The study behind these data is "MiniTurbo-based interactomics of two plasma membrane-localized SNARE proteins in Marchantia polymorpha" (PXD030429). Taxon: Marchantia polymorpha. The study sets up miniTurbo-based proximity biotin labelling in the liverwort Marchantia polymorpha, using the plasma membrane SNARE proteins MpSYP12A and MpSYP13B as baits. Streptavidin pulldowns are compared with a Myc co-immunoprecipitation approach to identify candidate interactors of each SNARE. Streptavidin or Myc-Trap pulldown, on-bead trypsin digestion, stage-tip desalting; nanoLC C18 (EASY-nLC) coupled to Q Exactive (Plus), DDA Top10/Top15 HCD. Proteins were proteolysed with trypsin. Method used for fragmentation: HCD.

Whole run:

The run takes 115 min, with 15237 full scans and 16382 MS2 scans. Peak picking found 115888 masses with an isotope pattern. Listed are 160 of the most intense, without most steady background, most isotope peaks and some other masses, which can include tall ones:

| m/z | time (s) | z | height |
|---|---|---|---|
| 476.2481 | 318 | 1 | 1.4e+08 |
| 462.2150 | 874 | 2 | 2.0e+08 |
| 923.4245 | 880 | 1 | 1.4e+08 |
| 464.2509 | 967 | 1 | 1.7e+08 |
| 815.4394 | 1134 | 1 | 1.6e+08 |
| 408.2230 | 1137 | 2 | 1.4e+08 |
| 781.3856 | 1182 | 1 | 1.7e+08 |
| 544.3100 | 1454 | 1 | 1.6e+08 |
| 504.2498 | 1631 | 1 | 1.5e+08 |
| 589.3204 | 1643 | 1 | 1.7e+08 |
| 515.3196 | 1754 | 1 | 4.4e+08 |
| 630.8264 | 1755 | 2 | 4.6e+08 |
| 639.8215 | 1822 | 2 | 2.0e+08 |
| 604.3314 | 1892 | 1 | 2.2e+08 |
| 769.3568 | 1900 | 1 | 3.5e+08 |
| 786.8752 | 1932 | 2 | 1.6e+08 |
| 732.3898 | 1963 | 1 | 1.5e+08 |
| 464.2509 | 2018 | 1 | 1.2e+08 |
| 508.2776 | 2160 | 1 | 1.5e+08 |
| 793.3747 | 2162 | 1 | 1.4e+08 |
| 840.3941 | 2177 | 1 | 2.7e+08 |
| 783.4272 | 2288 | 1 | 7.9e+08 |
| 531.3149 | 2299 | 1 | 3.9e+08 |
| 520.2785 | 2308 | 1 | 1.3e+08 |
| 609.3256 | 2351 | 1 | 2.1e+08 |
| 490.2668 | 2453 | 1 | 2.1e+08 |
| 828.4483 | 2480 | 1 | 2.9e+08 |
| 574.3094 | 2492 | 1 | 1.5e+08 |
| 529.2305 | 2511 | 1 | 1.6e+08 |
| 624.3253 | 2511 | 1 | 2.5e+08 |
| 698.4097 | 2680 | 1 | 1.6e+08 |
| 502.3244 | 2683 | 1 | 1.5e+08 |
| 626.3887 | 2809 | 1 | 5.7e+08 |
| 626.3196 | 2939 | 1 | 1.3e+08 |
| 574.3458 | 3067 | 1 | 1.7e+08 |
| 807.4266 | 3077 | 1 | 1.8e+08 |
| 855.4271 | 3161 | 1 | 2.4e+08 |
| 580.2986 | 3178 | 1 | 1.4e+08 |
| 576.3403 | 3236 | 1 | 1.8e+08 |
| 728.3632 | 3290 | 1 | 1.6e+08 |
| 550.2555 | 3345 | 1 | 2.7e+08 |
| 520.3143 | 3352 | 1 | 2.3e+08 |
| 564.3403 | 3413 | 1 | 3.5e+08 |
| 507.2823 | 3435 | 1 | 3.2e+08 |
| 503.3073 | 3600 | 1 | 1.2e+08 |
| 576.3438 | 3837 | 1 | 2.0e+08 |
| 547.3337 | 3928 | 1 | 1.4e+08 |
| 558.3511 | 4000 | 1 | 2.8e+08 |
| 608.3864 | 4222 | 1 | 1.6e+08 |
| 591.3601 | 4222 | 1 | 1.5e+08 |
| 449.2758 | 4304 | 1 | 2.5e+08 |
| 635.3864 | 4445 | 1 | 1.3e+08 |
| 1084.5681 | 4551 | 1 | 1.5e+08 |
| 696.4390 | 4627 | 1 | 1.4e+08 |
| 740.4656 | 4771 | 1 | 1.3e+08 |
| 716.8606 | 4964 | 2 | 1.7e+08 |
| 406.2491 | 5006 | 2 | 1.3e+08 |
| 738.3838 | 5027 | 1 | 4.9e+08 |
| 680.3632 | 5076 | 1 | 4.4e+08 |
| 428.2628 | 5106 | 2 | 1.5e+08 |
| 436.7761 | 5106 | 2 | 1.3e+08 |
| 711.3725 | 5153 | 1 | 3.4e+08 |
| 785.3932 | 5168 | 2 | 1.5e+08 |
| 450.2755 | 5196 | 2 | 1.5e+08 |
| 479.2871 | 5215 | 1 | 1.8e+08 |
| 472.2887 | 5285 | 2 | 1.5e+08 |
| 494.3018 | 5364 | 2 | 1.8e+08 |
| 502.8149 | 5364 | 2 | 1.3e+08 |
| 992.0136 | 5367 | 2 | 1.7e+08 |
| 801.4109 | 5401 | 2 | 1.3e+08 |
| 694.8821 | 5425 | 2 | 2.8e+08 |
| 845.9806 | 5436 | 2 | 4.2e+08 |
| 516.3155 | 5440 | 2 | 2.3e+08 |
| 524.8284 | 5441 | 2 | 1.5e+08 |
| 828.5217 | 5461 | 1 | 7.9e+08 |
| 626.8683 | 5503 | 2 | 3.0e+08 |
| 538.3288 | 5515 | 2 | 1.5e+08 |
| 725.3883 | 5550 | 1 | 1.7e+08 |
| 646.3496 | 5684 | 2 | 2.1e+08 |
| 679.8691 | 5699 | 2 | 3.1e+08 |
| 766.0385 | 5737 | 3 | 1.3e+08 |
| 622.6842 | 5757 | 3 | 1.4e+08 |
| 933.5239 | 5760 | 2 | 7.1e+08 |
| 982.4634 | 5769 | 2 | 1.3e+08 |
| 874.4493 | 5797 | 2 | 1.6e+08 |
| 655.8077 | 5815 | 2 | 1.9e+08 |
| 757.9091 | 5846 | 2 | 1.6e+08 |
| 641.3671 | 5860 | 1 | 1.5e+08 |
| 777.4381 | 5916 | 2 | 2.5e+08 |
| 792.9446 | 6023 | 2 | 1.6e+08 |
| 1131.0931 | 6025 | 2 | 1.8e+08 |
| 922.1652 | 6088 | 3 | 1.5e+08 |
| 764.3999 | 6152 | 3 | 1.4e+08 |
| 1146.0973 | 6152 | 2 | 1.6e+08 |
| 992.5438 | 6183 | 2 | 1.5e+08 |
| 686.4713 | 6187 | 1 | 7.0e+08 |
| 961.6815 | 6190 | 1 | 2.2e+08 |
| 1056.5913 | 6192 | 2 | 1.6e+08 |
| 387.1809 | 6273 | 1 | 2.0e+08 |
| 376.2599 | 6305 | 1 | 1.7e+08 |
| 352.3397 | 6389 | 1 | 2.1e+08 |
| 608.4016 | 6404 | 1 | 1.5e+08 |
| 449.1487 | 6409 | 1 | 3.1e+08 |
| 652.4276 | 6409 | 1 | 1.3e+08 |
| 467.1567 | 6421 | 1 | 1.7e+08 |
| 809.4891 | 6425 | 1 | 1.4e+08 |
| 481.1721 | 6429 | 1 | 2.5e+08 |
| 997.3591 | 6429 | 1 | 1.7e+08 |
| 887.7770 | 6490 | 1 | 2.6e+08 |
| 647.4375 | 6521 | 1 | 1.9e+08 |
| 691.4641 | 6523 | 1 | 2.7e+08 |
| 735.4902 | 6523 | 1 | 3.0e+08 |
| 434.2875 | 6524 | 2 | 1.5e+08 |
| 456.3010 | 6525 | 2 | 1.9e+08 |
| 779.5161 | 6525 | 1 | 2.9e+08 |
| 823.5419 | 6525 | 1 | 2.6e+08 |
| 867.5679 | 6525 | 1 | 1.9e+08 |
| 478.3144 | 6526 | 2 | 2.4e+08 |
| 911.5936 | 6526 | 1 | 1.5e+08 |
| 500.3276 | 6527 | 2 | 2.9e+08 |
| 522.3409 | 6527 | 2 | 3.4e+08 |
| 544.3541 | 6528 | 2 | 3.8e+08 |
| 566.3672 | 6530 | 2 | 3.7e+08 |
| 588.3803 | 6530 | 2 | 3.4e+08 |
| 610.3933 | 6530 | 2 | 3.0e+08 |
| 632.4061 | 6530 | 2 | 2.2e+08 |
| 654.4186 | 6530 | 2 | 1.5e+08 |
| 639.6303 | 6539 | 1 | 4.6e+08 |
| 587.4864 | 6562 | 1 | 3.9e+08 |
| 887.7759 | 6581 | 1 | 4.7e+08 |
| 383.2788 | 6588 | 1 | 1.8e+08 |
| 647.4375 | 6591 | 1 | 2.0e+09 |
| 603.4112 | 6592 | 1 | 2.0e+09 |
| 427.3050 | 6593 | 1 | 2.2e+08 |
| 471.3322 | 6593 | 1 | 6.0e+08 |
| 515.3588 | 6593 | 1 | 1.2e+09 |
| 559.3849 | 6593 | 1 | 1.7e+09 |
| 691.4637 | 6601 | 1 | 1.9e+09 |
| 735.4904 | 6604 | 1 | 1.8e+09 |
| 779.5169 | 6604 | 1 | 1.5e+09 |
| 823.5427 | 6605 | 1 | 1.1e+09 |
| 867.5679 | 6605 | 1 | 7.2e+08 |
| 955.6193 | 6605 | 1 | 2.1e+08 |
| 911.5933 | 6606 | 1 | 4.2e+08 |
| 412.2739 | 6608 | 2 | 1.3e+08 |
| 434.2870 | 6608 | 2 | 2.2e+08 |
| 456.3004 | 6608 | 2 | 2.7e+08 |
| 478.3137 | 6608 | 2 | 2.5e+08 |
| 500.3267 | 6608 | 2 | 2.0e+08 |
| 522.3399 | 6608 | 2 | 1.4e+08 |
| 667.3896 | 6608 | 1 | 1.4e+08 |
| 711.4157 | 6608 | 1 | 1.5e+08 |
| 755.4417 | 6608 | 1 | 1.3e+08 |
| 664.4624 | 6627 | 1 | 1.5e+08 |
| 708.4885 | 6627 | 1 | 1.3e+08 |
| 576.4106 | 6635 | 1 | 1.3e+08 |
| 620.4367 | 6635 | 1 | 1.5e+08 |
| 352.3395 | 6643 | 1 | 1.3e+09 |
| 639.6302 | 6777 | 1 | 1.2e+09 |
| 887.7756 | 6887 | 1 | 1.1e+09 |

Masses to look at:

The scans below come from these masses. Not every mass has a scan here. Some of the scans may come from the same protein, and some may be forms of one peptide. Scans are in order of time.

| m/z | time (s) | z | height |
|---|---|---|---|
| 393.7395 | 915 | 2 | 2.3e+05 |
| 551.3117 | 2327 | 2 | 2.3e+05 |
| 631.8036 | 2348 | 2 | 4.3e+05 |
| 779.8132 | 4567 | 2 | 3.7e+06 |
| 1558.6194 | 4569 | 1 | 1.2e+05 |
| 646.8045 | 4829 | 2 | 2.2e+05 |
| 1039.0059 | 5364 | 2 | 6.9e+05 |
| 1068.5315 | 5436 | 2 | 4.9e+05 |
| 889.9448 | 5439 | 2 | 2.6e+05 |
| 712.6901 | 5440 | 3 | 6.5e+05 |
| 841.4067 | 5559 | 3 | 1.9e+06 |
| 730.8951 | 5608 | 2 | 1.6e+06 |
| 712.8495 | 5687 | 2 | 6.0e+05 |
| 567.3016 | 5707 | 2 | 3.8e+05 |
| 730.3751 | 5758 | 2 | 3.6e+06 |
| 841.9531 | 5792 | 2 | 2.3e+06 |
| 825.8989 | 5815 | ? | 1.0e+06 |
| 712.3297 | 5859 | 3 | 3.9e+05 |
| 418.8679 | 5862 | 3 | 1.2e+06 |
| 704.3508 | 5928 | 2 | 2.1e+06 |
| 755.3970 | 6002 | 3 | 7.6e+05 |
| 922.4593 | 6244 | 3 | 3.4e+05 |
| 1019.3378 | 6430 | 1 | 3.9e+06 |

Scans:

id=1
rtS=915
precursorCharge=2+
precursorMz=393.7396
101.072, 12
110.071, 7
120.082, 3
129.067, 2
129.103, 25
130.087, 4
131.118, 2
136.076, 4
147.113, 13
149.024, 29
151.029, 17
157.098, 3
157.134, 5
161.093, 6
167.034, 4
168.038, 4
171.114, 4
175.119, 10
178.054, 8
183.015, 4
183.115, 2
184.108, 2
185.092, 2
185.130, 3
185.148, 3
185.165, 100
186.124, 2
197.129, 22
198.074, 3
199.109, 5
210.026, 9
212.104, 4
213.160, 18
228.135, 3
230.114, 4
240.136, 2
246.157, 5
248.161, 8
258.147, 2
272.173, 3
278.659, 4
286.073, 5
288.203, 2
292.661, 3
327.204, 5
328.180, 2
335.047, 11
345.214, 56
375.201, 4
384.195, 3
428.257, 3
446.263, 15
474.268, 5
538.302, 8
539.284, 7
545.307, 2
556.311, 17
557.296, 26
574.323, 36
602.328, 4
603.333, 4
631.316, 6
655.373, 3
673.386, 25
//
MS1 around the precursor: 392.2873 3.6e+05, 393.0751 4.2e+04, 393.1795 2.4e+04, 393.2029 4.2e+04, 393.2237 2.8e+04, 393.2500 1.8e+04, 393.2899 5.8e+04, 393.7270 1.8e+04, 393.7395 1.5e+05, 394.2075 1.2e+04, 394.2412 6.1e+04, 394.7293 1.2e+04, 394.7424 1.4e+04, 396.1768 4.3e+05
Annotation: 147.11 -> y1, 248.16 -> y2, 345.21 -> y3, 446.26 -> y4, 574.32 -> y5, 673.39 -> y6, 213.16 -> b2, 129.10 -> y1-H2O, 130.09 -> y1-NH3, 327.20 -> y3-H2O, 556.31 -> y5-H2O, 557.30 -> y5-NH3, 278.66 -> y5-H2O 2+, 655.37 -> y6-H2O, 185.17 -> a2, 171.11 -> int TP-CO, 199.11 -> int TP, 212.10 -> int QT-H2O, 228.14 -> int VQ, 230.11 -> int QT, 101.07 -> immonium Q
Peptide call: LVQTPTK 99%

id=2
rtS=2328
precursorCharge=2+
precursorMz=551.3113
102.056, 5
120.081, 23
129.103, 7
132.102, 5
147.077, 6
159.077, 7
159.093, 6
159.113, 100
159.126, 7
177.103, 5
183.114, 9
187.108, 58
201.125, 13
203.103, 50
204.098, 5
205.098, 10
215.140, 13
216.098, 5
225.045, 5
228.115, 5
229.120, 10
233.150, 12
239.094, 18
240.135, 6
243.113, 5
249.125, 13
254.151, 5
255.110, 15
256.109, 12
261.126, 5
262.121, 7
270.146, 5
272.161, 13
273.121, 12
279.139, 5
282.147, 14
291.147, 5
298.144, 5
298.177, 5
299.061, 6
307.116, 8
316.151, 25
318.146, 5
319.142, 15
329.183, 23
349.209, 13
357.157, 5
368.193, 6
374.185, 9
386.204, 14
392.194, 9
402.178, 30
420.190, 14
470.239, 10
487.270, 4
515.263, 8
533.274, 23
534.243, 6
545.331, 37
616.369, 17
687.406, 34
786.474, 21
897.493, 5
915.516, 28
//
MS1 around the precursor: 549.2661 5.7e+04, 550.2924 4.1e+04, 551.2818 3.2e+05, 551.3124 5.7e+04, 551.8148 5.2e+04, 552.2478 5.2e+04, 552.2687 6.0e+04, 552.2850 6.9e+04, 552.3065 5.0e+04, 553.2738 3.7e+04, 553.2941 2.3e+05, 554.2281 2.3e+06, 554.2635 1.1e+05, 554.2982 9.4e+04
Annotation: 349.21 -> y3, 545.33 -> y5, 616.37 -> y6, 687.41 -> y7, 786.47 -> y8, 915.52 -> y9, 187.11 -> b2, 316.15 -> b3, 129.10 -> y1-H2O, 298.14 -> b3-H2O, 159.11 -> a2, 240.14 -> int AAP, 298.18 -> int PVT, 102.06 -> immonium E
Peptide call: SVEVAAPVTTK 99%

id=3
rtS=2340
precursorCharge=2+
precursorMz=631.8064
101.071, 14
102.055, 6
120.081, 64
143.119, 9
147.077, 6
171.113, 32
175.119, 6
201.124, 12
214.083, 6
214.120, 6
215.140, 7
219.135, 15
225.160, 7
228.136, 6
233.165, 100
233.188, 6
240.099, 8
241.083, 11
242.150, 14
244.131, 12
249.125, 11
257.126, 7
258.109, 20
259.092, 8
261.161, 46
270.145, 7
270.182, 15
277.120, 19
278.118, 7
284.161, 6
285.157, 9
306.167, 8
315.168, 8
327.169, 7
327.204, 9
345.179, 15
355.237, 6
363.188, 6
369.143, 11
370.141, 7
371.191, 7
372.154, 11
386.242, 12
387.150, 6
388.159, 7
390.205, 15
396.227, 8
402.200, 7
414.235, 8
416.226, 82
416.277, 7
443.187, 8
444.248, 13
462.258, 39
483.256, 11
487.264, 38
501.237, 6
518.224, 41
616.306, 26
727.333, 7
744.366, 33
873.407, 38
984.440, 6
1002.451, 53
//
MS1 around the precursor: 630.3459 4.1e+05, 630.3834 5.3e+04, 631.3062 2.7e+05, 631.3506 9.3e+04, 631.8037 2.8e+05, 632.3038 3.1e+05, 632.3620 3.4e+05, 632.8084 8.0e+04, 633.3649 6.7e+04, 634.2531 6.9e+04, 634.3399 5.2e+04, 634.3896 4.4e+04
Annotation: 175.12 -> y1, 416.23 -> y4, 487.26 -> y5, 616.31 -> y6, 744.37 -> y7, 873.41 -> y8, 1002.45 -> y9, 261.16 -> b2, 390.21 -> b3, 727.33 -> y7-NH3, 501.24 -> b4-H2O, 984.44 -> b9-NH3, 233.17 -> a2, 240.10 -> int EQ-H2O, 241.08 -> int EE-H2O, 249.13 -> int FE-CO, 258.11 -> int EQ, 259.09 -> int EE, 277.12 -> int FE, 369.14 -> int EEQ-H2O, 387.15 -> int EEQ, 101.07 -> immonium Q, 102.06 -> immonium E, 120.08 -> immonium F
Peptide call: LFEEQEAPGSR 99%

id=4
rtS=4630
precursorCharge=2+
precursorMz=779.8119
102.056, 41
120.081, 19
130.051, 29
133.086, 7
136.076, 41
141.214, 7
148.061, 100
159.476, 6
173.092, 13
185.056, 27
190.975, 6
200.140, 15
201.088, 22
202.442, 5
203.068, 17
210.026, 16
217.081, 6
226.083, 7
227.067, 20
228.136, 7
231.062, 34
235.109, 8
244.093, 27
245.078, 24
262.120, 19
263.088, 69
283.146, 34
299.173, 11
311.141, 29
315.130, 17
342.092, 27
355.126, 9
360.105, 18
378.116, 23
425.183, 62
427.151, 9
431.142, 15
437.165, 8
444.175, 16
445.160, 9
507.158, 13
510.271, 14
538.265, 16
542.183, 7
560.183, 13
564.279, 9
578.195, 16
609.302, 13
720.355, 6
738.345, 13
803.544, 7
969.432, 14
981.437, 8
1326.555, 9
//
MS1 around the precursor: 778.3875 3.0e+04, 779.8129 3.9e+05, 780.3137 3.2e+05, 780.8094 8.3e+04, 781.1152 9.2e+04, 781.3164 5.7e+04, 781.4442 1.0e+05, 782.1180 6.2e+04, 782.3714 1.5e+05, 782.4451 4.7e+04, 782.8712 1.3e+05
Annotation: 148.06 -> y1, 263.09 -> y2, 378.12 -> y3, 507.16 -> y4, 578.20 -> y5, 311.14 -> b2, 425.18 -> b3, 538.27 -> b4, 609.30 -> b5, 738.35 -> b6, 981.44 -> b8, 130.05 -> y1-H2O, 245.08 -> y2-H2O, 360.11 -> y3-H2O, 560.18 -> y5-H2O, 283.15 -> a2, 510.27 -> a4, 173.09 -> int AE-CO, 200.14 -> int NI-CO, 201.09 -> int AE, 203.07 -> int DD-CO, 226.08 -> int EN-H2O, 228.14 -> int NI, 231.06 -> int DD, 244.09 -> int EN, 262.12 -> int FN, 299.17 -> int NIA, 315.13 -> int AEN, 431.14 -> int AEDD, 444.18 -> int AENE, 445.16 -> int EAED, 102.06 -> immonium E, 120.08 -> immonium F, 136.08 -> immonium Y
Peptide call: YFNIAENEAEDDE 99%

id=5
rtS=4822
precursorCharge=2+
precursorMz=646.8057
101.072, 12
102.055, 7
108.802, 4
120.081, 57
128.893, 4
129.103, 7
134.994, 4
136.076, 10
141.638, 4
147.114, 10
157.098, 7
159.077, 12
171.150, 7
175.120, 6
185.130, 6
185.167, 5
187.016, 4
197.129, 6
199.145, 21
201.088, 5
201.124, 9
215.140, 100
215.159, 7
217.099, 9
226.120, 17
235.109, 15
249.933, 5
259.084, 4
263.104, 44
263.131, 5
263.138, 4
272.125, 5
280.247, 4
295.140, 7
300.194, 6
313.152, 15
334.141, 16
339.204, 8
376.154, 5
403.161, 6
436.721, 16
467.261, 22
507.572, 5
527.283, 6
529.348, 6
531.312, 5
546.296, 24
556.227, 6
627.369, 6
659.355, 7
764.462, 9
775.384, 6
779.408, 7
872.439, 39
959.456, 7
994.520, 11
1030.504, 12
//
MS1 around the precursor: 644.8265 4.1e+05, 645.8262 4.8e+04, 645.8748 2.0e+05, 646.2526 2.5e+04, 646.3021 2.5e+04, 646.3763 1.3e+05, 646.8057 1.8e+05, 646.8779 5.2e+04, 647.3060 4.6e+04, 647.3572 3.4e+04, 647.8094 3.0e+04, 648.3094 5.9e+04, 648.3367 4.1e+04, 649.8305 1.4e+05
Annotation: 147.11 -> y1, 531.31 -> y5, 775.38 -> y7, 872.44 -> y8, 436.72 -> y8 2+, 959.46 -> y9, 1030.50 -> y10, 263.10 -> b2, 334.14 -> b3, 129.10 -> y1-H2O, 300.19 -> y3-NH3, 403.16 -> b4-H2O, 235.11 -> a2, 556.23 -> int PEDVD, 102.06 -> immonium E, 120.08 -> immonium F
Peptide call: FDASPEDVDAVK 99%

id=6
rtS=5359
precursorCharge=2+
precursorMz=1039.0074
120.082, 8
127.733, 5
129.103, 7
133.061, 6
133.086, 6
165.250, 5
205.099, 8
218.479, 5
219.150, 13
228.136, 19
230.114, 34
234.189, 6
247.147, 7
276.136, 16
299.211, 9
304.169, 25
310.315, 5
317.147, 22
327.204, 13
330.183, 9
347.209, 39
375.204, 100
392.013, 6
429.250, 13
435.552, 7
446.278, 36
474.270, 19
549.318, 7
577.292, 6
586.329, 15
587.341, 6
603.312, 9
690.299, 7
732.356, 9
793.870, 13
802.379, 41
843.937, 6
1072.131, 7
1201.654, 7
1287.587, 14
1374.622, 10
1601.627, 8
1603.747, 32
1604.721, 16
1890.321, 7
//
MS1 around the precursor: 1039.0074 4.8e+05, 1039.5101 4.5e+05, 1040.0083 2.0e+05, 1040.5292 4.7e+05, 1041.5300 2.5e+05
Annotation: 133.06 -> y1, 230.11 -> y2, 317.15 -> y3, 603.31 -> y6, 732.36 -> y7, 1603.75 -> y16, 802.38 -> y16 2+, 247.15 -> b2, 304.17 -> b3, 375.20 -> b4, 474.27 -> b5, 793.87 -> y16-NH3 2+, 219.15 -> a2, 347.21 -> a4, 446.28 -> a5, 205.10 -> int FG, 228.14 -> int GAV, 276.14 -> int FGA, 120.08 -> immonium F
Peptide call: VFGAVPGSEEASTLEASKSPN 90%

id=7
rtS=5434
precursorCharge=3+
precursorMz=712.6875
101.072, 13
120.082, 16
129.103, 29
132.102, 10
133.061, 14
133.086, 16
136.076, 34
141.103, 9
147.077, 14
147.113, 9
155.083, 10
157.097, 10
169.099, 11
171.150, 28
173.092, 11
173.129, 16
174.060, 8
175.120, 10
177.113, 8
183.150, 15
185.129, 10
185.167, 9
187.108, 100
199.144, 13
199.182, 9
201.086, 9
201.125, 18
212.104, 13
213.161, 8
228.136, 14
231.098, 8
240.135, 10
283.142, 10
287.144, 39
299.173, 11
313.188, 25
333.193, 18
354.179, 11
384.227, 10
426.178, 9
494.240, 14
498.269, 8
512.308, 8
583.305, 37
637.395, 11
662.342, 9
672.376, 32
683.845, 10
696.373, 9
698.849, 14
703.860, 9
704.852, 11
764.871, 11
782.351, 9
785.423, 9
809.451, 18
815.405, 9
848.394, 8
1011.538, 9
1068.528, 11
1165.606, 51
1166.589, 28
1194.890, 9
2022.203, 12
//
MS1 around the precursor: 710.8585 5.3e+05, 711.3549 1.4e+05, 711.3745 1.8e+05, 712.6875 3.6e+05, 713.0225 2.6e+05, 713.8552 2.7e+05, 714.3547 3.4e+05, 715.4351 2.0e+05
Annotation: 147.11 -> y1, 333.19 -> y2, 672.38 -> y5, 1011.54 -> y9, 1165.61 -> y11, 583.31 -> y11 2+, 174.06 -> b1, 287.14 -> b2, 1068.53 -> b13, 129.10 -> y1-H2O, 212.10 -> int PGG, 228.14 -> int AGV, 240.14 -> int AAP, 283.14 -> int PGQ, 299.17 -> int AGVA, 494.24 -> int PGGPGQ, 101.07 -> immonium Q
Peptide call: [Acetyl]-MISGGGGAGVAAPGGPGQPLEWK 90%

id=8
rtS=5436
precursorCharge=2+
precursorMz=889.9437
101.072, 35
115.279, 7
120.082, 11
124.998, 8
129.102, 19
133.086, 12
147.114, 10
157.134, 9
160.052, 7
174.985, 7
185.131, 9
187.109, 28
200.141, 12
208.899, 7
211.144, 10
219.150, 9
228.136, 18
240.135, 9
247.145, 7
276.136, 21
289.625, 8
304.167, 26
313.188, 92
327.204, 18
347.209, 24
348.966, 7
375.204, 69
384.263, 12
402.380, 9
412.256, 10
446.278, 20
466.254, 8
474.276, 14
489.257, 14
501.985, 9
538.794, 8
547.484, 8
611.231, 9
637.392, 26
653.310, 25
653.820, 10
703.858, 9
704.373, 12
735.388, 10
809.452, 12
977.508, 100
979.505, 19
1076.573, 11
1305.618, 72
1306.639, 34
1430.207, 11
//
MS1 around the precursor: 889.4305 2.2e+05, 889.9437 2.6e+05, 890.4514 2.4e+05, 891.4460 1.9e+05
Compared with scan 6, this peptide measures about 298.13 Da lighter. Recurring here: that scan's b2, b3, b4 and b5. Shifted by that mass, divided by the ion's charge: that scan's y16 to 1305.62 (y13 here), y16 2+ to 653.31 (y13 2+ here).
Annotation: 147.11 -> y1, 735.39 -> y7, 1305.62 -> y13, 653.31 -> y13 2+, 247.15 -> b2, 304.17 -> b3, 375.20 -> b4, 474.28 -> b5, 129.10 -> y1-H2O, 219.15 -> a2, 347.21 -> a4, 446.28 -> a5, 228.14 -> int GAV, 276.14 -> int FGA, 120.08 -> immonium F
Peptide call: VFGAVPGSEEASTLEASK 90%

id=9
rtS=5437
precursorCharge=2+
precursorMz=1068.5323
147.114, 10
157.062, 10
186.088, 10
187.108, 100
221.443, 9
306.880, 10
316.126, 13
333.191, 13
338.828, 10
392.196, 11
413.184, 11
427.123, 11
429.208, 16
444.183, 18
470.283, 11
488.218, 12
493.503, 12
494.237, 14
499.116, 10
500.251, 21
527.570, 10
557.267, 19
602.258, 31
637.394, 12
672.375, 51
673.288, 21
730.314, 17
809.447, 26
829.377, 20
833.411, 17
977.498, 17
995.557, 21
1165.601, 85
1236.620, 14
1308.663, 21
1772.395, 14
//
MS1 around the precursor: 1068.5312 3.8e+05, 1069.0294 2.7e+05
Same neutral mass as scan 7, at another charge and at about the same time. Shared peaks include scan 7's y1, y2, y5 and y11.
Annotation: 147.11 -> y1, 333.19 -> y2, 672.38 -> y5, 1165.60 -> y11, 1236.62 -> y12, 488.22 -> b5, 602.26 -> b7, 673.29 -> b8, 730.31 -> b9, 829.38 -> b10, 413.18 -> b4-H2O, 186.09 -> int GGA, 494.24 -> int PGGPGQ
Peptide call: [Acetyl]-MISGGGGAGVAAPGGPGQPLEWK 90%

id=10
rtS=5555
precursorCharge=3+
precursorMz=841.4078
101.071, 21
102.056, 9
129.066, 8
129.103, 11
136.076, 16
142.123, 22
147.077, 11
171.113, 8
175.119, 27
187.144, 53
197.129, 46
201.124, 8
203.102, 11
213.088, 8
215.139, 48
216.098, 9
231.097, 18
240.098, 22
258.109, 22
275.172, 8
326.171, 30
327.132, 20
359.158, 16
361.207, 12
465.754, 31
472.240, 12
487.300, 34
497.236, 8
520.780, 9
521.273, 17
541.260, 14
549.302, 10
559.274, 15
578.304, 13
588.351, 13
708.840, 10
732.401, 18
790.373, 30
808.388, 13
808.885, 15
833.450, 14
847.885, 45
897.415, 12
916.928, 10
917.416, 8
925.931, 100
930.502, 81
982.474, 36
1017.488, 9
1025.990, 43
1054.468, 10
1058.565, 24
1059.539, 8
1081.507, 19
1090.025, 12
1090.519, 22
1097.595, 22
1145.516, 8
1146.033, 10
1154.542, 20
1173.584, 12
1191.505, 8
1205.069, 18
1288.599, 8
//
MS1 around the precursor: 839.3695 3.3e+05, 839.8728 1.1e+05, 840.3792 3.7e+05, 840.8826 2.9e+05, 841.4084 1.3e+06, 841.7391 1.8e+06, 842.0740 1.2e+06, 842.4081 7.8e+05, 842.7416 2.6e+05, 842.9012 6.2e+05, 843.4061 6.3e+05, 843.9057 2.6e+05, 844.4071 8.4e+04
Annotation: 175.12 -> y1, 487.30 -> y4, 588.35 -> y5, 732.40 -> y7, 833.45 -> y8, 930.50 -> y9, 465.75 -> y9 2+, 1058.57 -> y10, 1173.58 -> y11, 708.84 -> y13 2+, 790.37 -> y14 2+, 847.89 -> y15 2+, 897.42 -> y16 2+, 925.93 -> y17 2+, 982.47 -> y18 2+, 1025.99 -> y19 2+, 1090.03 -> y20 2+, 1154.54 -> y21 2+, 1205.07 -> y22 2+, 215.14 -> b2, 472.24 -> b4, 559.27 -> b5, 520.78 -> y10-H2O 2+, 521.27 -> y10-NH3 2+, 916.93 -> y17-H2O 2+, 917.42 -> y17-NH3 2+, 1081.51 -> y20-NH3 2+, 1146.03 -> y21-NH3 2+, 197.13 -> b2-H2O, 326.17 -> b3-H2O, 541.26 -> b5-H2O, 187.14 -> a2, 171.11 -> int LG, 201.12 -> int SL, 203.10 -> int TE-CO, 213.09 -> int TE-H2O, 216.10 -> int QS, 231.10 -> int TE, 240.10 -> int EQ-H2O, 258.11 -> int EQ, 359.16 -> int TEQ, 101.07 -> immonium Q, 102.06 -> immonium E, 136.08 -> immonium Y, 1090.52 -> y20 2+ M+1
Peptide call: ITEQSLGVDYQDDQPTGSTPSKR 99%

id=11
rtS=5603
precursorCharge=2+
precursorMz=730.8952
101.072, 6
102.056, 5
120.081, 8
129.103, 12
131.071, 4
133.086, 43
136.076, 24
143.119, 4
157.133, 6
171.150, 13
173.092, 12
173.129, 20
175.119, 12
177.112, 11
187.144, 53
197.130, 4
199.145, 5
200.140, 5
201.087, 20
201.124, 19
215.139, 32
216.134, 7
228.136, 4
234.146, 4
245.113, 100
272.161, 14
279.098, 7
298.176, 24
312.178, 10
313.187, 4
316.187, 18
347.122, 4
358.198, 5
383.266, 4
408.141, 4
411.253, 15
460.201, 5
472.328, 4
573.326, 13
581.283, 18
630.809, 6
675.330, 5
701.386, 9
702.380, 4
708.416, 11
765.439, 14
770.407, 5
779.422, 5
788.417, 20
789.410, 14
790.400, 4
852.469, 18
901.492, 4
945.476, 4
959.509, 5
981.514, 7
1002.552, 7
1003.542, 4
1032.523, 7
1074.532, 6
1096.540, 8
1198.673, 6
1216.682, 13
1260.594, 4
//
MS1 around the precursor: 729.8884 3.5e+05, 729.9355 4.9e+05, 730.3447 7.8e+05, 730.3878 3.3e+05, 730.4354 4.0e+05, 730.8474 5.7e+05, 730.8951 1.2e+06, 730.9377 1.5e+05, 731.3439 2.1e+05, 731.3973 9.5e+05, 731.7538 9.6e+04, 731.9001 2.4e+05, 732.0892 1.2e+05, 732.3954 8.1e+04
Annotation: 245.11 -> y2, 358.20 -> y3, 1032.52 -> y10, 215.14 -> b2, 316.19 -> b3, 573.33 -> b6, 1216.68 -> b12, 197.13 -> b2-H2O, 298.18 -> b3-H2O, 1198.67 -> b12-H2O, 187.14 -> a2, 347.12 -> int SGSD, 102.06 -> immonium E
Peptide call: TLTISGSDISKLPE 99%

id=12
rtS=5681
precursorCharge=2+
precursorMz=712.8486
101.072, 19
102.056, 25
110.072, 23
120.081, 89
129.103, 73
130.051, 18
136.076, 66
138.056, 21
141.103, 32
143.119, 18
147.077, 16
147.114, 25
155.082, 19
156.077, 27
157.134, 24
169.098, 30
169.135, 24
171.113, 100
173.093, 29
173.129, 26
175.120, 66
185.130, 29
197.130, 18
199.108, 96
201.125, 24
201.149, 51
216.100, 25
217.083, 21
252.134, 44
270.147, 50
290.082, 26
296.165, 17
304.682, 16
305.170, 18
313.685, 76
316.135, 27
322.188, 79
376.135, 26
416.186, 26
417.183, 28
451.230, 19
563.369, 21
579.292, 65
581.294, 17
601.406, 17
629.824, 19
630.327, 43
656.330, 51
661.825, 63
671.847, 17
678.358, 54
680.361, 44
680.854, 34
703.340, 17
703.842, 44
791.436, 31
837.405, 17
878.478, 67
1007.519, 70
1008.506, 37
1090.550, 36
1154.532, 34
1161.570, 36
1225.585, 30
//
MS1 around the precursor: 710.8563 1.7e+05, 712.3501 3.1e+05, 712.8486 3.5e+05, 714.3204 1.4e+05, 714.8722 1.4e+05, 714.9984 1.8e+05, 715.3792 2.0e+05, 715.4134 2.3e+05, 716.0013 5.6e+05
Annotation: 175.12 -> y1, 322.19 -> y2, 451.23 -> y3, 579.29 -> y4, 678.36 -> y5, 791.44 -> y6, 878.48 -> y7, 1007.52 -> y8, 1225.59 -> y10, 661.83 -> y11 2+, 199.11 -> b2, 270.15 -> b3, 417.18 -> b4, 1090.55 -> y9-CH4SO, 629.82 -> y11-CH4SO 2+, 252.13 -> b3-H2O, 171.11 -> a2, 703.34 -> prec-H2O 2+, 703.84 -> prec-NH3 2+, 141.10 -> int PA-CO, 169.10 -> int PA, 173.13 -> int SL-CO, 201.13 -> int SL, 217.08 -> int ES, 316.14 -> int PAM[Oxidation], 101.07 -> immonium Q, 102.06 -> immonium E, 120.08 -> immonium F, 630.33 -> y11-CH4SO 2+ M+1
Peptide call: TPAM[Oxidation]ESLVQEFR as its M+1 isotope 99%

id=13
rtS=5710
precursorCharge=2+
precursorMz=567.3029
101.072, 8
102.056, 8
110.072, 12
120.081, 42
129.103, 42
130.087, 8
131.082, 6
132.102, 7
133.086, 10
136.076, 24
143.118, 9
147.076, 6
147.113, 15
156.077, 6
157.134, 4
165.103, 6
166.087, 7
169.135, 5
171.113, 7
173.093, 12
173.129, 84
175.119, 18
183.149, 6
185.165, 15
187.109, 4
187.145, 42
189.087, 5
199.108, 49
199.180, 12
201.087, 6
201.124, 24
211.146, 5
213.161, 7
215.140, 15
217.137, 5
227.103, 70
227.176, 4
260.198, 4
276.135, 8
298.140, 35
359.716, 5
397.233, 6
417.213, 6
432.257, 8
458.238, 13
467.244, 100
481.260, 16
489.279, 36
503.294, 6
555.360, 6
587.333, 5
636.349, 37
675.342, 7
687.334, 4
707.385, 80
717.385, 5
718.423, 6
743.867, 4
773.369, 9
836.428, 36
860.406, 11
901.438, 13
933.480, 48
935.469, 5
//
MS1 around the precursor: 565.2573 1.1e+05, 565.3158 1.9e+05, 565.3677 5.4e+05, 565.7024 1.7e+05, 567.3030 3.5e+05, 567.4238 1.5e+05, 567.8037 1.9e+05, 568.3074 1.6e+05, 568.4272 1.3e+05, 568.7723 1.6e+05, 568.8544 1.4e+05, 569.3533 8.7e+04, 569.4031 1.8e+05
Annotation: 175.12 -> y1, 432.26 -> y4, 489.28 -> y5, 636.35 -> y6, 707.39 -> y7, 836.43 -> y8, 933.48 -> y9, 467.24 -> y9 2+, 201.12 -> b2, 458.24 -> y9-H2O 2+, 173.13 -> a2, 143.12 -> int GL-CO, 171.11 -> int GL, 173.09 -> int EA-CO, 183.15 -> int LP-CO, 199.11 -> int PE-CO, 201.09 -> int EA, 211.15 -> int LP, 227.10 -> int PE, 276.14 -> int AFG, 298.14 -> int PEA, 102.06 -> immonium E, 120.08 -> immonium F
Peptide call: SLPEAFGGLSR 99%

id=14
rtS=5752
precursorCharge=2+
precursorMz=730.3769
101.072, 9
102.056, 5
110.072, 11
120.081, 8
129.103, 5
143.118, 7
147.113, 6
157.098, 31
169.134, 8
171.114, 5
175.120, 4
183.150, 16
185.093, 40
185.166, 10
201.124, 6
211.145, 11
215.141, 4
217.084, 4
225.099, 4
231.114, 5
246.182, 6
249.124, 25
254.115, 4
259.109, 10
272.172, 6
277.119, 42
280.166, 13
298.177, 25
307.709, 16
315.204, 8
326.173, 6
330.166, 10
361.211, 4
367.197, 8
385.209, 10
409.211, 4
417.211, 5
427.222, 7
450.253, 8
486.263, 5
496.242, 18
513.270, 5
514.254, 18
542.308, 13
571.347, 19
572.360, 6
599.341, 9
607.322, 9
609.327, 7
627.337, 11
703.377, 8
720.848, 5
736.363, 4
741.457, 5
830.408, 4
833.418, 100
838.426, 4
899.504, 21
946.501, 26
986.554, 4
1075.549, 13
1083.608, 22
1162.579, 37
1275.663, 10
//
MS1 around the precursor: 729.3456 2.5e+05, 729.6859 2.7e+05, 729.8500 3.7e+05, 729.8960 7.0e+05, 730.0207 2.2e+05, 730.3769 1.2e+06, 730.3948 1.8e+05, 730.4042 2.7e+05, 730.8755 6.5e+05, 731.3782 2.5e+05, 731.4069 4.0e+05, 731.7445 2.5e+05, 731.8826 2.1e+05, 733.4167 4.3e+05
Annotation: 175.12 -> y1, 272.17 -> y2, 607.32 -> y5, 736.36 -> y6, 833.42 -> y7, 417.21 -> y7 2+, 946.50 -> y8, 1075.55 -> y9, 1162.58 -> y10, 1275.66 -> y11, 185.09 -> b2, 298.18 -> b3, 385.21 -> b4, 514.25 -> b5, 627.34 -> b6, 280.17 -> b3-H2O, 367.20 -> b4-H2O, 496.24 -> b5-H2O, 609.33 -> b6-H2O, 157.10 -> a2, 599.34 -> a6, 183.15 -> int PI-CO, 201.12 -> int IS, 211.15 -> int PI, 217.08 -> int SE, 231.11 -> int FT-H2O, 249.12 -> int FT, 330.17 -> int ISE, 427.22 -> int PISE, 102.06 -> immonium E, 120.08 -> immonium F
Peptide call: SPISELPESFTPR 99%
Probable second peptide in the scan: EFVPSSAGLPIDVK [z=2] - 147.11 -> y1, 246.18 -> y2, 277.12 -> b2, 361.21 -> y3, 571.35 -> y5, 741.46 -> y7, 986.55 -> y10, 1083.61 -> y11

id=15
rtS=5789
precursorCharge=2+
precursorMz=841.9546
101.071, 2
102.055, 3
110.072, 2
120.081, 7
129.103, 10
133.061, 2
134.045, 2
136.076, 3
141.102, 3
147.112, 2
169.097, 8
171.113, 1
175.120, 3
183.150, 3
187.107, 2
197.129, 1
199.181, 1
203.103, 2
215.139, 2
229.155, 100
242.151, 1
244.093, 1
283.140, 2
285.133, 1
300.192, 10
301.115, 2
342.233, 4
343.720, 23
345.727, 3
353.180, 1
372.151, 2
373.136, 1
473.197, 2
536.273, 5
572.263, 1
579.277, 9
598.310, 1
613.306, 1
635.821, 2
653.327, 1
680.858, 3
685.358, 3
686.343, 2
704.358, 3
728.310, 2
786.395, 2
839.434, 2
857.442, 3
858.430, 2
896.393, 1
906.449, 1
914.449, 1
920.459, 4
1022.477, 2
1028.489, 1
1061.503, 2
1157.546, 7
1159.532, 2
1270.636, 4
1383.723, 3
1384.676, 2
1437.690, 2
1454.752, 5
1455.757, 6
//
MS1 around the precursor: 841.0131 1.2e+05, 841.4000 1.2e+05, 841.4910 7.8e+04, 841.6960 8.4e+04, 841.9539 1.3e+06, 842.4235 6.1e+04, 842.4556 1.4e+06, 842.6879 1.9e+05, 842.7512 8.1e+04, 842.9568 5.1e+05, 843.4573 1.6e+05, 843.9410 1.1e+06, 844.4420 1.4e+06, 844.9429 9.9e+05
Annotation: 229.16 -> y2, 300.19 -> y3, 572.26 -> b5, 685.36 -> b6, 786.40 -> b7, 857.44 -> b8, 914.45 -> b9, 1028.49 -> b10, 1157.55 -> b11, 579.28 -> b11 2+, 1270.64 -> b12, 635.82 -> b12 2+, 1383.72 -> b13, 1454.75 -> b14, 839.43 -> b8-H2O, 141.10 -> int AP-CO, 169.10 -> int AP, 197.13 -> int LT-H2O, 215.14 -> int LT, 242.15 -> int QL, 244.09 -> int NE, 301.12 -> int GNE, 372.15 -> int AGNE, 373.14 -> int DEQ, 101.07 -> immonium Q, 102.06 -> immonium E, 1455.76 -> b14 M+1
Peptide call: KADEQLTAGNEILAPI 99%

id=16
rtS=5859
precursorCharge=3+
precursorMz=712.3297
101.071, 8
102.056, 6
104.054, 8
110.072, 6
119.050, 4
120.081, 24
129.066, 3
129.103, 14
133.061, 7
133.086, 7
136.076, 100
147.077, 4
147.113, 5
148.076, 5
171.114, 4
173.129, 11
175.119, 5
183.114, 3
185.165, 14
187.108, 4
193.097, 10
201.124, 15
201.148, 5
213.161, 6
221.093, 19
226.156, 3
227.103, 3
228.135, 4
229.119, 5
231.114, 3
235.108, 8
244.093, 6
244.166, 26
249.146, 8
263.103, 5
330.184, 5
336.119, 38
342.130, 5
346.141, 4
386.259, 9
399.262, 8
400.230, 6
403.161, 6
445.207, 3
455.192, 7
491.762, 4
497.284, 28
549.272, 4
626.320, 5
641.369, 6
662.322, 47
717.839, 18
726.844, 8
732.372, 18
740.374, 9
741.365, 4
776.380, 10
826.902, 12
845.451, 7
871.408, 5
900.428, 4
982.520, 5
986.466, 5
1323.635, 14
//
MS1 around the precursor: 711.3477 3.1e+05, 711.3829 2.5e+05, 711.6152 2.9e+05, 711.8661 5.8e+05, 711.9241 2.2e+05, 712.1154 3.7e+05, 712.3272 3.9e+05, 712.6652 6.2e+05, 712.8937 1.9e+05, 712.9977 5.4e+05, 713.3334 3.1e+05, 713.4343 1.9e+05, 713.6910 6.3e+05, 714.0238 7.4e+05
Annotation: 147.11 -> y1, 244.17 -> y2, 732.37 -> y6, 845.45 -> y7, 982.52 -> y8, 491.76 -> y8 2+, 549.27 -> y9 2+, 1323.64 -> y11, 662.32 -> y11 2+, 726.84 -> y12 2+, 776.38 -> y13 2+, 826.90 -> y14 2+, 900.43 -> y15 2+, 986.47 -> y17 2+, 221.09 -> b2, 336.12 -> b3, 129.10 -> y1-H2O, 226.16 -> y2-H2O, 717.84 -> y12-H2O 2+, 193.10 -> a2, 173.13 -> int TV-CO, 183.11 -> int TV-H2O, 201.12 -> int TV, 227.10 -> int EP, 229.12 -> int VE, 235.11 -> int DF-CO, 263.10 -> int DF, 342.13 -> int PED, 101.07 -> immonium Q, 102.06 -> immonium E, 110.07 -> immonium H, 120.08 -> immonium F, 136.08 -> immonium Y
Peptide call: YGDFTVEPEDHISLC[Carbamidomethyl]QPK 99%
Probable second peptide in the scan: VINEQNISESKVALVYGQMNEPPGAR [z=4] - 175.12 -> y1, 213.16 -> b2, 400.23 -> y4, 497.28 -> y5, 740.37 -> y7, 871.41 -> y8

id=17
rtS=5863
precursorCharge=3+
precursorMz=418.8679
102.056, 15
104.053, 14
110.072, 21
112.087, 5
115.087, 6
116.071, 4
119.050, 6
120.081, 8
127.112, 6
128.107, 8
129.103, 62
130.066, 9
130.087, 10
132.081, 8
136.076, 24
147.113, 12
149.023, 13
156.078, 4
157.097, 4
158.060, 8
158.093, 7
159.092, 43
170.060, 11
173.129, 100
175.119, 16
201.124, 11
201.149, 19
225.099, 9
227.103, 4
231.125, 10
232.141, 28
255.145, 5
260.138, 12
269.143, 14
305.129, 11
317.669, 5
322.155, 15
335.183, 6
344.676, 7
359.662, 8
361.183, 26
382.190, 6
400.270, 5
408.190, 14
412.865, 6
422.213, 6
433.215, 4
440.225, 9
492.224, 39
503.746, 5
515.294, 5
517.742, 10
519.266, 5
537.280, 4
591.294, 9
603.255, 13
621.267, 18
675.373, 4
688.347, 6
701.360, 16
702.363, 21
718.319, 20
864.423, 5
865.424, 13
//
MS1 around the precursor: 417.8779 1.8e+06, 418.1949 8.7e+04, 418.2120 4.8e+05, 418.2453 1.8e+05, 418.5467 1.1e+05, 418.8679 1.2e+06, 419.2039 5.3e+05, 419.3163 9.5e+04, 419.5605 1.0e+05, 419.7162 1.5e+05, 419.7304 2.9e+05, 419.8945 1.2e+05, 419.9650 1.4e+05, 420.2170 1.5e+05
Annotation: 175.12 -> y1, 232.14 -> y2, 361.18 -> y3, 492.22 -> y4, 621.27 -> y5, 718.32 -> y6, 359.66 -> y6 2+, 408.19 -> y7 2+, 440.23 -> b4, 537.28 -> b5, 269.14 -> b5 2+, 317.67 -> b6 2+, 382.19 -> b7 2+, 158.09 -> y1-NH3, 603.26 -> y5-H2O, 335.18 -> b3-H2O, 422.21 -> b4-H2O, 519.27 -> b5-H2O, 260.14 -> b5-H2O 2+, 412.87 -> prec-H2O 3+, 102.06 -> immonium E, 104.05 -> immonium M, 110.07 -> immonium H, 112.09 -> immonium R-NH3
Peptide call: SKHSPPEMEGR 98%

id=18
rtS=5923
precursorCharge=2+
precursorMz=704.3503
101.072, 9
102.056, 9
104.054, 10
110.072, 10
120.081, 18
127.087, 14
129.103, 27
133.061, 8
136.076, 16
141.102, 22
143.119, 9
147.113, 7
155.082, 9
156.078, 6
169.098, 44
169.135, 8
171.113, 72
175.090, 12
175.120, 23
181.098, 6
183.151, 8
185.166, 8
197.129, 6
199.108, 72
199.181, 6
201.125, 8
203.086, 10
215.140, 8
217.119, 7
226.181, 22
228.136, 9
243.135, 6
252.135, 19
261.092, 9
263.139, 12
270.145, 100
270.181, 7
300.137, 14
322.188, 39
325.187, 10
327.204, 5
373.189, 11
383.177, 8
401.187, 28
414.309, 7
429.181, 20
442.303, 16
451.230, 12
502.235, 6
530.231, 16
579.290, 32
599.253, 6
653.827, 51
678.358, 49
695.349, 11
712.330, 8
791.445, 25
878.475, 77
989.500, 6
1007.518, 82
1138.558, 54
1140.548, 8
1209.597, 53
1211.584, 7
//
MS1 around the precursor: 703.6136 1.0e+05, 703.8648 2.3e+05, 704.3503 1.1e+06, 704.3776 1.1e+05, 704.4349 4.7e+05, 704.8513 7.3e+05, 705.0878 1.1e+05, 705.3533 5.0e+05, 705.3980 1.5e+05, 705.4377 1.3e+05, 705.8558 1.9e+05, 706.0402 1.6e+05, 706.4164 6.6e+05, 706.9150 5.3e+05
Annotation: 175.12 -> y1, 322.19 -> y2, 451.23 -> y3, 579.29 -> y4, 678.36 -> y5, 791.45 -> y6, 878.48 -> y7, 1007.52 -> y8, 1138.56 -> y9, 1209.60 -> y10, 653.83 -> y11 2+, 199.11 -> b2, 270.15 -> b3, 401.19 -> b4, 530.23 -> b5, 989.50 -> y8-H2O, 181.10 -> b2-H2O, 252.14 -> b3-H2O, 383.18 -> b4-H2O, 599.25 -> b6-H2O, 712.33 -> b7-H2O, 171.11 -> a2, 373.19 -> a4, 502.24 -> a5, 695.35 -> prec-H2O 2+, 141.10 -> int PA-CO, 169.10 -> int PA, 175.09 -> int AM-CO, 201.13 -> int SL, 203.09 -> int AM, 228.14 -> int VQ, 261.09 -> int ME, 300.14 -> int PAM, 429.18 -> int PAME, 101.07 -> immonium Q, 102.06 -> immonium E, 104.05 -> immonium M, 120.08 -> immonium F
Peptide call: TPAMESLVQEFR 99%

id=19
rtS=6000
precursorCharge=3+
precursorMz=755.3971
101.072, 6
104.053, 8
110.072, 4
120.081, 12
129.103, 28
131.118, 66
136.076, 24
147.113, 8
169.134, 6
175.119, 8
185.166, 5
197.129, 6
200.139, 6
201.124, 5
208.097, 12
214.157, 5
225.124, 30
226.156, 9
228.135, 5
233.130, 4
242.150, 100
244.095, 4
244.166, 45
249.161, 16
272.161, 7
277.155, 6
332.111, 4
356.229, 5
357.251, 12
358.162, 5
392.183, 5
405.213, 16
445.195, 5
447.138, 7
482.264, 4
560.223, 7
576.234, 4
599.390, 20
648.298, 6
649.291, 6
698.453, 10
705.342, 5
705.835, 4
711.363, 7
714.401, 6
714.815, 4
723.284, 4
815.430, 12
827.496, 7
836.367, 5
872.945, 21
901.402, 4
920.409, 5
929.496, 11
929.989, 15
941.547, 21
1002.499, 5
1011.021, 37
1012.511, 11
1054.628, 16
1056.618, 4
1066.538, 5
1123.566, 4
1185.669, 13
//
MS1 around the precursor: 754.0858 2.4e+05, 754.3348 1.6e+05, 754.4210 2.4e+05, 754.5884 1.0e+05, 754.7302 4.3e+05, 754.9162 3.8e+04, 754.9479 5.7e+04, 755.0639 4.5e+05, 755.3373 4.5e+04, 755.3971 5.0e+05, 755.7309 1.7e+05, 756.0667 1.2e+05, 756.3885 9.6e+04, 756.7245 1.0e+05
Annotation: 147.11 -> y1, 244.17 -> y2, 357.25 -> y3, 599.39 -> y6, 698.45 -> y7, 827.50 -> y8, 941.55 -> y9, 1054.63 -> y10, 1185.67 -> y11, 714.40 -> y13 2+, 815.43 -> y15 2+, 872.95 -> y16 2+, 929.50 -> y17 2+, 1011.02 -> y18 2+, 242.15 -> b2, 405.21 -> b3, 129.10 -> y1-H2O, 226.16 -> y2-H2O, 1002.50 -> y18-NH3 2+, 1066.54 -> y19-NH3 2+, 225.12 -> b2-NH3, 214.16 -> a2, 200.14 -> int LN-CO, 228.14 -> int LN, 244.10 -> int NE, 249.16 -> int YL-CO, 277.16 -> int YL, 332.11 -> int SDE, 356.23 -> int GGKL, 358.16 -> int DEL, 392.18 -> int YLD, 445.20 -> int SDEL, 447.14 -> int DSDE, 101.07 -> immonium Q, 104.05 -> immonium M, 136.08 -> immonium Y
Peptide call: LQYLDSDELMLNEVGGKLPK as its M+2 isotope 99%

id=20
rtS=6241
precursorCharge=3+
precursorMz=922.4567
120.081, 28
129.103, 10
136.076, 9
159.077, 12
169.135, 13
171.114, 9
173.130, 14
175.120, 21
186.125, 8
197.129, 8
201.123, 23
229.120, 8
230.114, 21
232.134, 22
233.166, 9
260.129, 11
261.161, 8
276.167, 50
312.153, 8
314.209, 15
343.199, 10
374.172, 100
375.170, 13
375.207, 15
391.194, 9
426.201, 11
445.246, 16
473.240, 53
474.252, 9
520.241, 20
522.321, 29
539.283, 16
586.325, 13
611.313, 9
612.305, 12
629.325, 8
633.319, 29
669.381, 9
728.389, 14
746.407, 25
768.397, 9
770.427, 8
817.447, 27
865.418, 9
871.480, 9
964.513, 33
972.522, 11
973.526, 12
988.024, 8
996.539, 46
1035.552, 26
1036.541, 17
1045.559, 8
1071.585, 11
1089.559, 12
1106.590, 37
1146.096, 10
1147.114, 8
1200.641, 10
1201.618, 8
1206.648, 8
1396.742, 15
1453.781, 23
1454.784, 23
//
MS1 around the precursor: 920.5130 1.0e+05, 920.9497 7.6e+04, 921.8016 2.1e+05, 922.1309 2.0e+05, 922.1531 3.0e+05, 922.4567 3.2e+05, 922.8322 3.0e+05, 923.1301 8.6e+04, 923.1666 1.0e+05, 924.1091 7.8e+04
Annotation: 175.12 -> y1, 276.17 -> y2, 391.19 -> y3, 520.24 -> y4, 633.32 -> y5, 746.41 -> y6, 817.45 -> y7, 964.51 -> y8, 1035.55 -> y9, 1106.59 -> y10, 159.08 -> b2, 230.11 -> b3, 343.20 -> b4, 629.33 -> b7, 728.39 -> b8, 374.17 -> y3-NH3, 474.25 -> y8-NH3 2+, 1089.56 -> y10-NH3, 611.31 -> b7-H2O, 612.31 -> b7-NH3, 171.11 -> int AV, 173.13 -> int TV-CO, 201.12 -> int TV, 229.12 -> int VE, 120.08 -> immonium F
Peptide call: SAALNTAVEADIEDGTVAAFALIEDTR as its M+2 isotope 65% / SAALN[Deamidated]TAVEADIEDGTVAAFALIEDTR as its M+1 isotope 25%
Deamidation and a 13C precursor both add about 1 Da.

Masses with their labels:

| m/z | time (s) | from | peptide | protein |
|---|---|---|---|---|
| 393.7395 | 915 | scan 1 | LVQTPTK | Serine/threonine-protein phosphatase 2A 55 kDa regulatory subunit B (A0A176WPA0) |
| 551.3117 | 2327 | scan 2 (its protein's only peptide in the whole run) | SVEVAAPVTTK | RRM domain-containing protein (A0A176VZS7) (rests on one peptide) |
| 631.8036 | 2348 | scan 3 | LFEEQEAPGSR | Serine/threonine-protein phosphatase 2A 55 kDa regulatory subunit B (A0A176WPA0) |
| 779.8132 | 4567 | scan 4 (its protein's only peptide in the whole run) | YFNIAENEAEDDE | Large ribosomal subunit protein eL22 (A0A176VGD8) (rests on one peptide) |
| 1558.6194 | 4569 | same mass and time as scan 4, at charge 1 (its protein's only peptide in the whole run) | YFNIAENEAEDDE | Large ribosomal subunit protein eL22 (A0A176VGD8) (rests on one peptide) |
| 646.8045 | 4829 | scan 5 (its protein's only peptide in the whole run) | FDASPEDVDAVK | EKC/KEOPS complex subunit CGI121 (A0A176VE37) (rests on one peptide) |
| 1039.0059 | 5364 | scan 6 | VFGAVPGSEEASTLEASKSPN | Serine/threonine-protein phosphatase 2A 55 kDa regulatory subunit B (A0A176WPA0) |
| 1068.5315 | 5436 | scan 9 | [Acetyl]-MISGGGGAGVAAPGGPGQPLEWK | Serine/threonine-protein phosphatase 2A 55 kDa regulatory subunit B (A0A176WPA0) |
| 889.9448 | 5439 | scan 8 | VFGAVPGSEEASTLEASK | Serine/threonine-protein phosphatase 2A 55 kDa regulatory subunit B (A0A176WPA0) |
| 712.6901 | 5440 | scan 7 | [Acetyl]-MISGGGGAGVAAPGGPGQPLEWK | Serine/threonine-protein phosphatase 2A 55 kDa regulatory subunit B (A0A176WPA0) |
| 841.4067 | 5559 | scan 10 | ITEQSLGVDYQDDQPTGSTPSKR | Kinesin motor domain-containing protein (A0A176W369) |
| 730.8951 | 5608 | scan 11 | TLTISGSDISKLPE | NB-ARC domain-containing protein (A0AAF6BCH4) |
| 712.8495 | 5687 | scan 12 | TPAM[Oxidation]ESLVQEFR as its M+1 isotope | Kinesin motor domain-containing protein (A0A176W369) |
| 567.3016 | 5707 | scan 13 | SLPEAFGGLSR | NB-ARC domain-containing protein (A0AAF6BCH4) |
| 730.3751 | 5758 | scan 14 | SPISELPESFTPR | NB-ARC domain-containing protein (A0AAF6BCH4) |
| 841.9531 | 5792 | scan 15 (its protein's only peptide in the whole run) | KADEQLTAGNEILAPI | Ribosomal protein L13a (A0A176WL93) (rests on one peptide) |
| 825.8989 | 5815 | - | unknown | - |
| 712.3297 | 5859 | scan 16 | YGDFTVEPEDHISLC[Carbamidomethyl]QPK | NB-ARC domain-containing protein (A0AAF6BCH4) |
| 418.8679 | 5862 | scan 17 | SKHSPPEMEGR | Kinesin motor domain-containing protein (A0A176W369) |
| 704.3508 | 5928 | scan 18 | TPAMESLVQEFR | Kinesin motor domain-containing protein (A0A176W369) |
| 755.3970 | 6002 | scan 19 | LQYLDSDELMLNEVGGKLPK as its M+2 isotope | NB-ARC domain-containing protein (A0AAF6BCH4) |
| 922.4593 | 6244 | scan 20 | SAALNTAVEADIEDGTVAAFALIEDTR as its M+2 isotope (uncertain) | Kinesin motor domain-containing protein (A0A176W369) |
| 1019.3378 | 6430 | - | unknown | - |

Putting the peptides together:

- Scans 1, 3, 6, 7, 8 and 9: 5 peptides of Serine/threonine-protein phosphatase 2A 55 kDa regulatory subunit B (AXG93_1054s1300, A0A176WPA0). These scans cover residues 1-23, 331-341, 431-451 and 454-460 of its 522 residues.
- Scans 10, 12, 17, 18 and 20: 4 peptides of Kinesin motor domain-containing protein (AXG93_4413s1040, A0A176W369). These scans cover residues 868-894, 932-954 and 969-991 of its 1016 residues.
- Scans 11, 13, 14, 16 and 19: 5 peptides of NB-ARC domain-containing protein (Mp_4g22030, A0AAF6BCH4). These scans cover residues 254-271, 695-714, 808-818, 891-904 and 1035-1047 of its 1060 residues.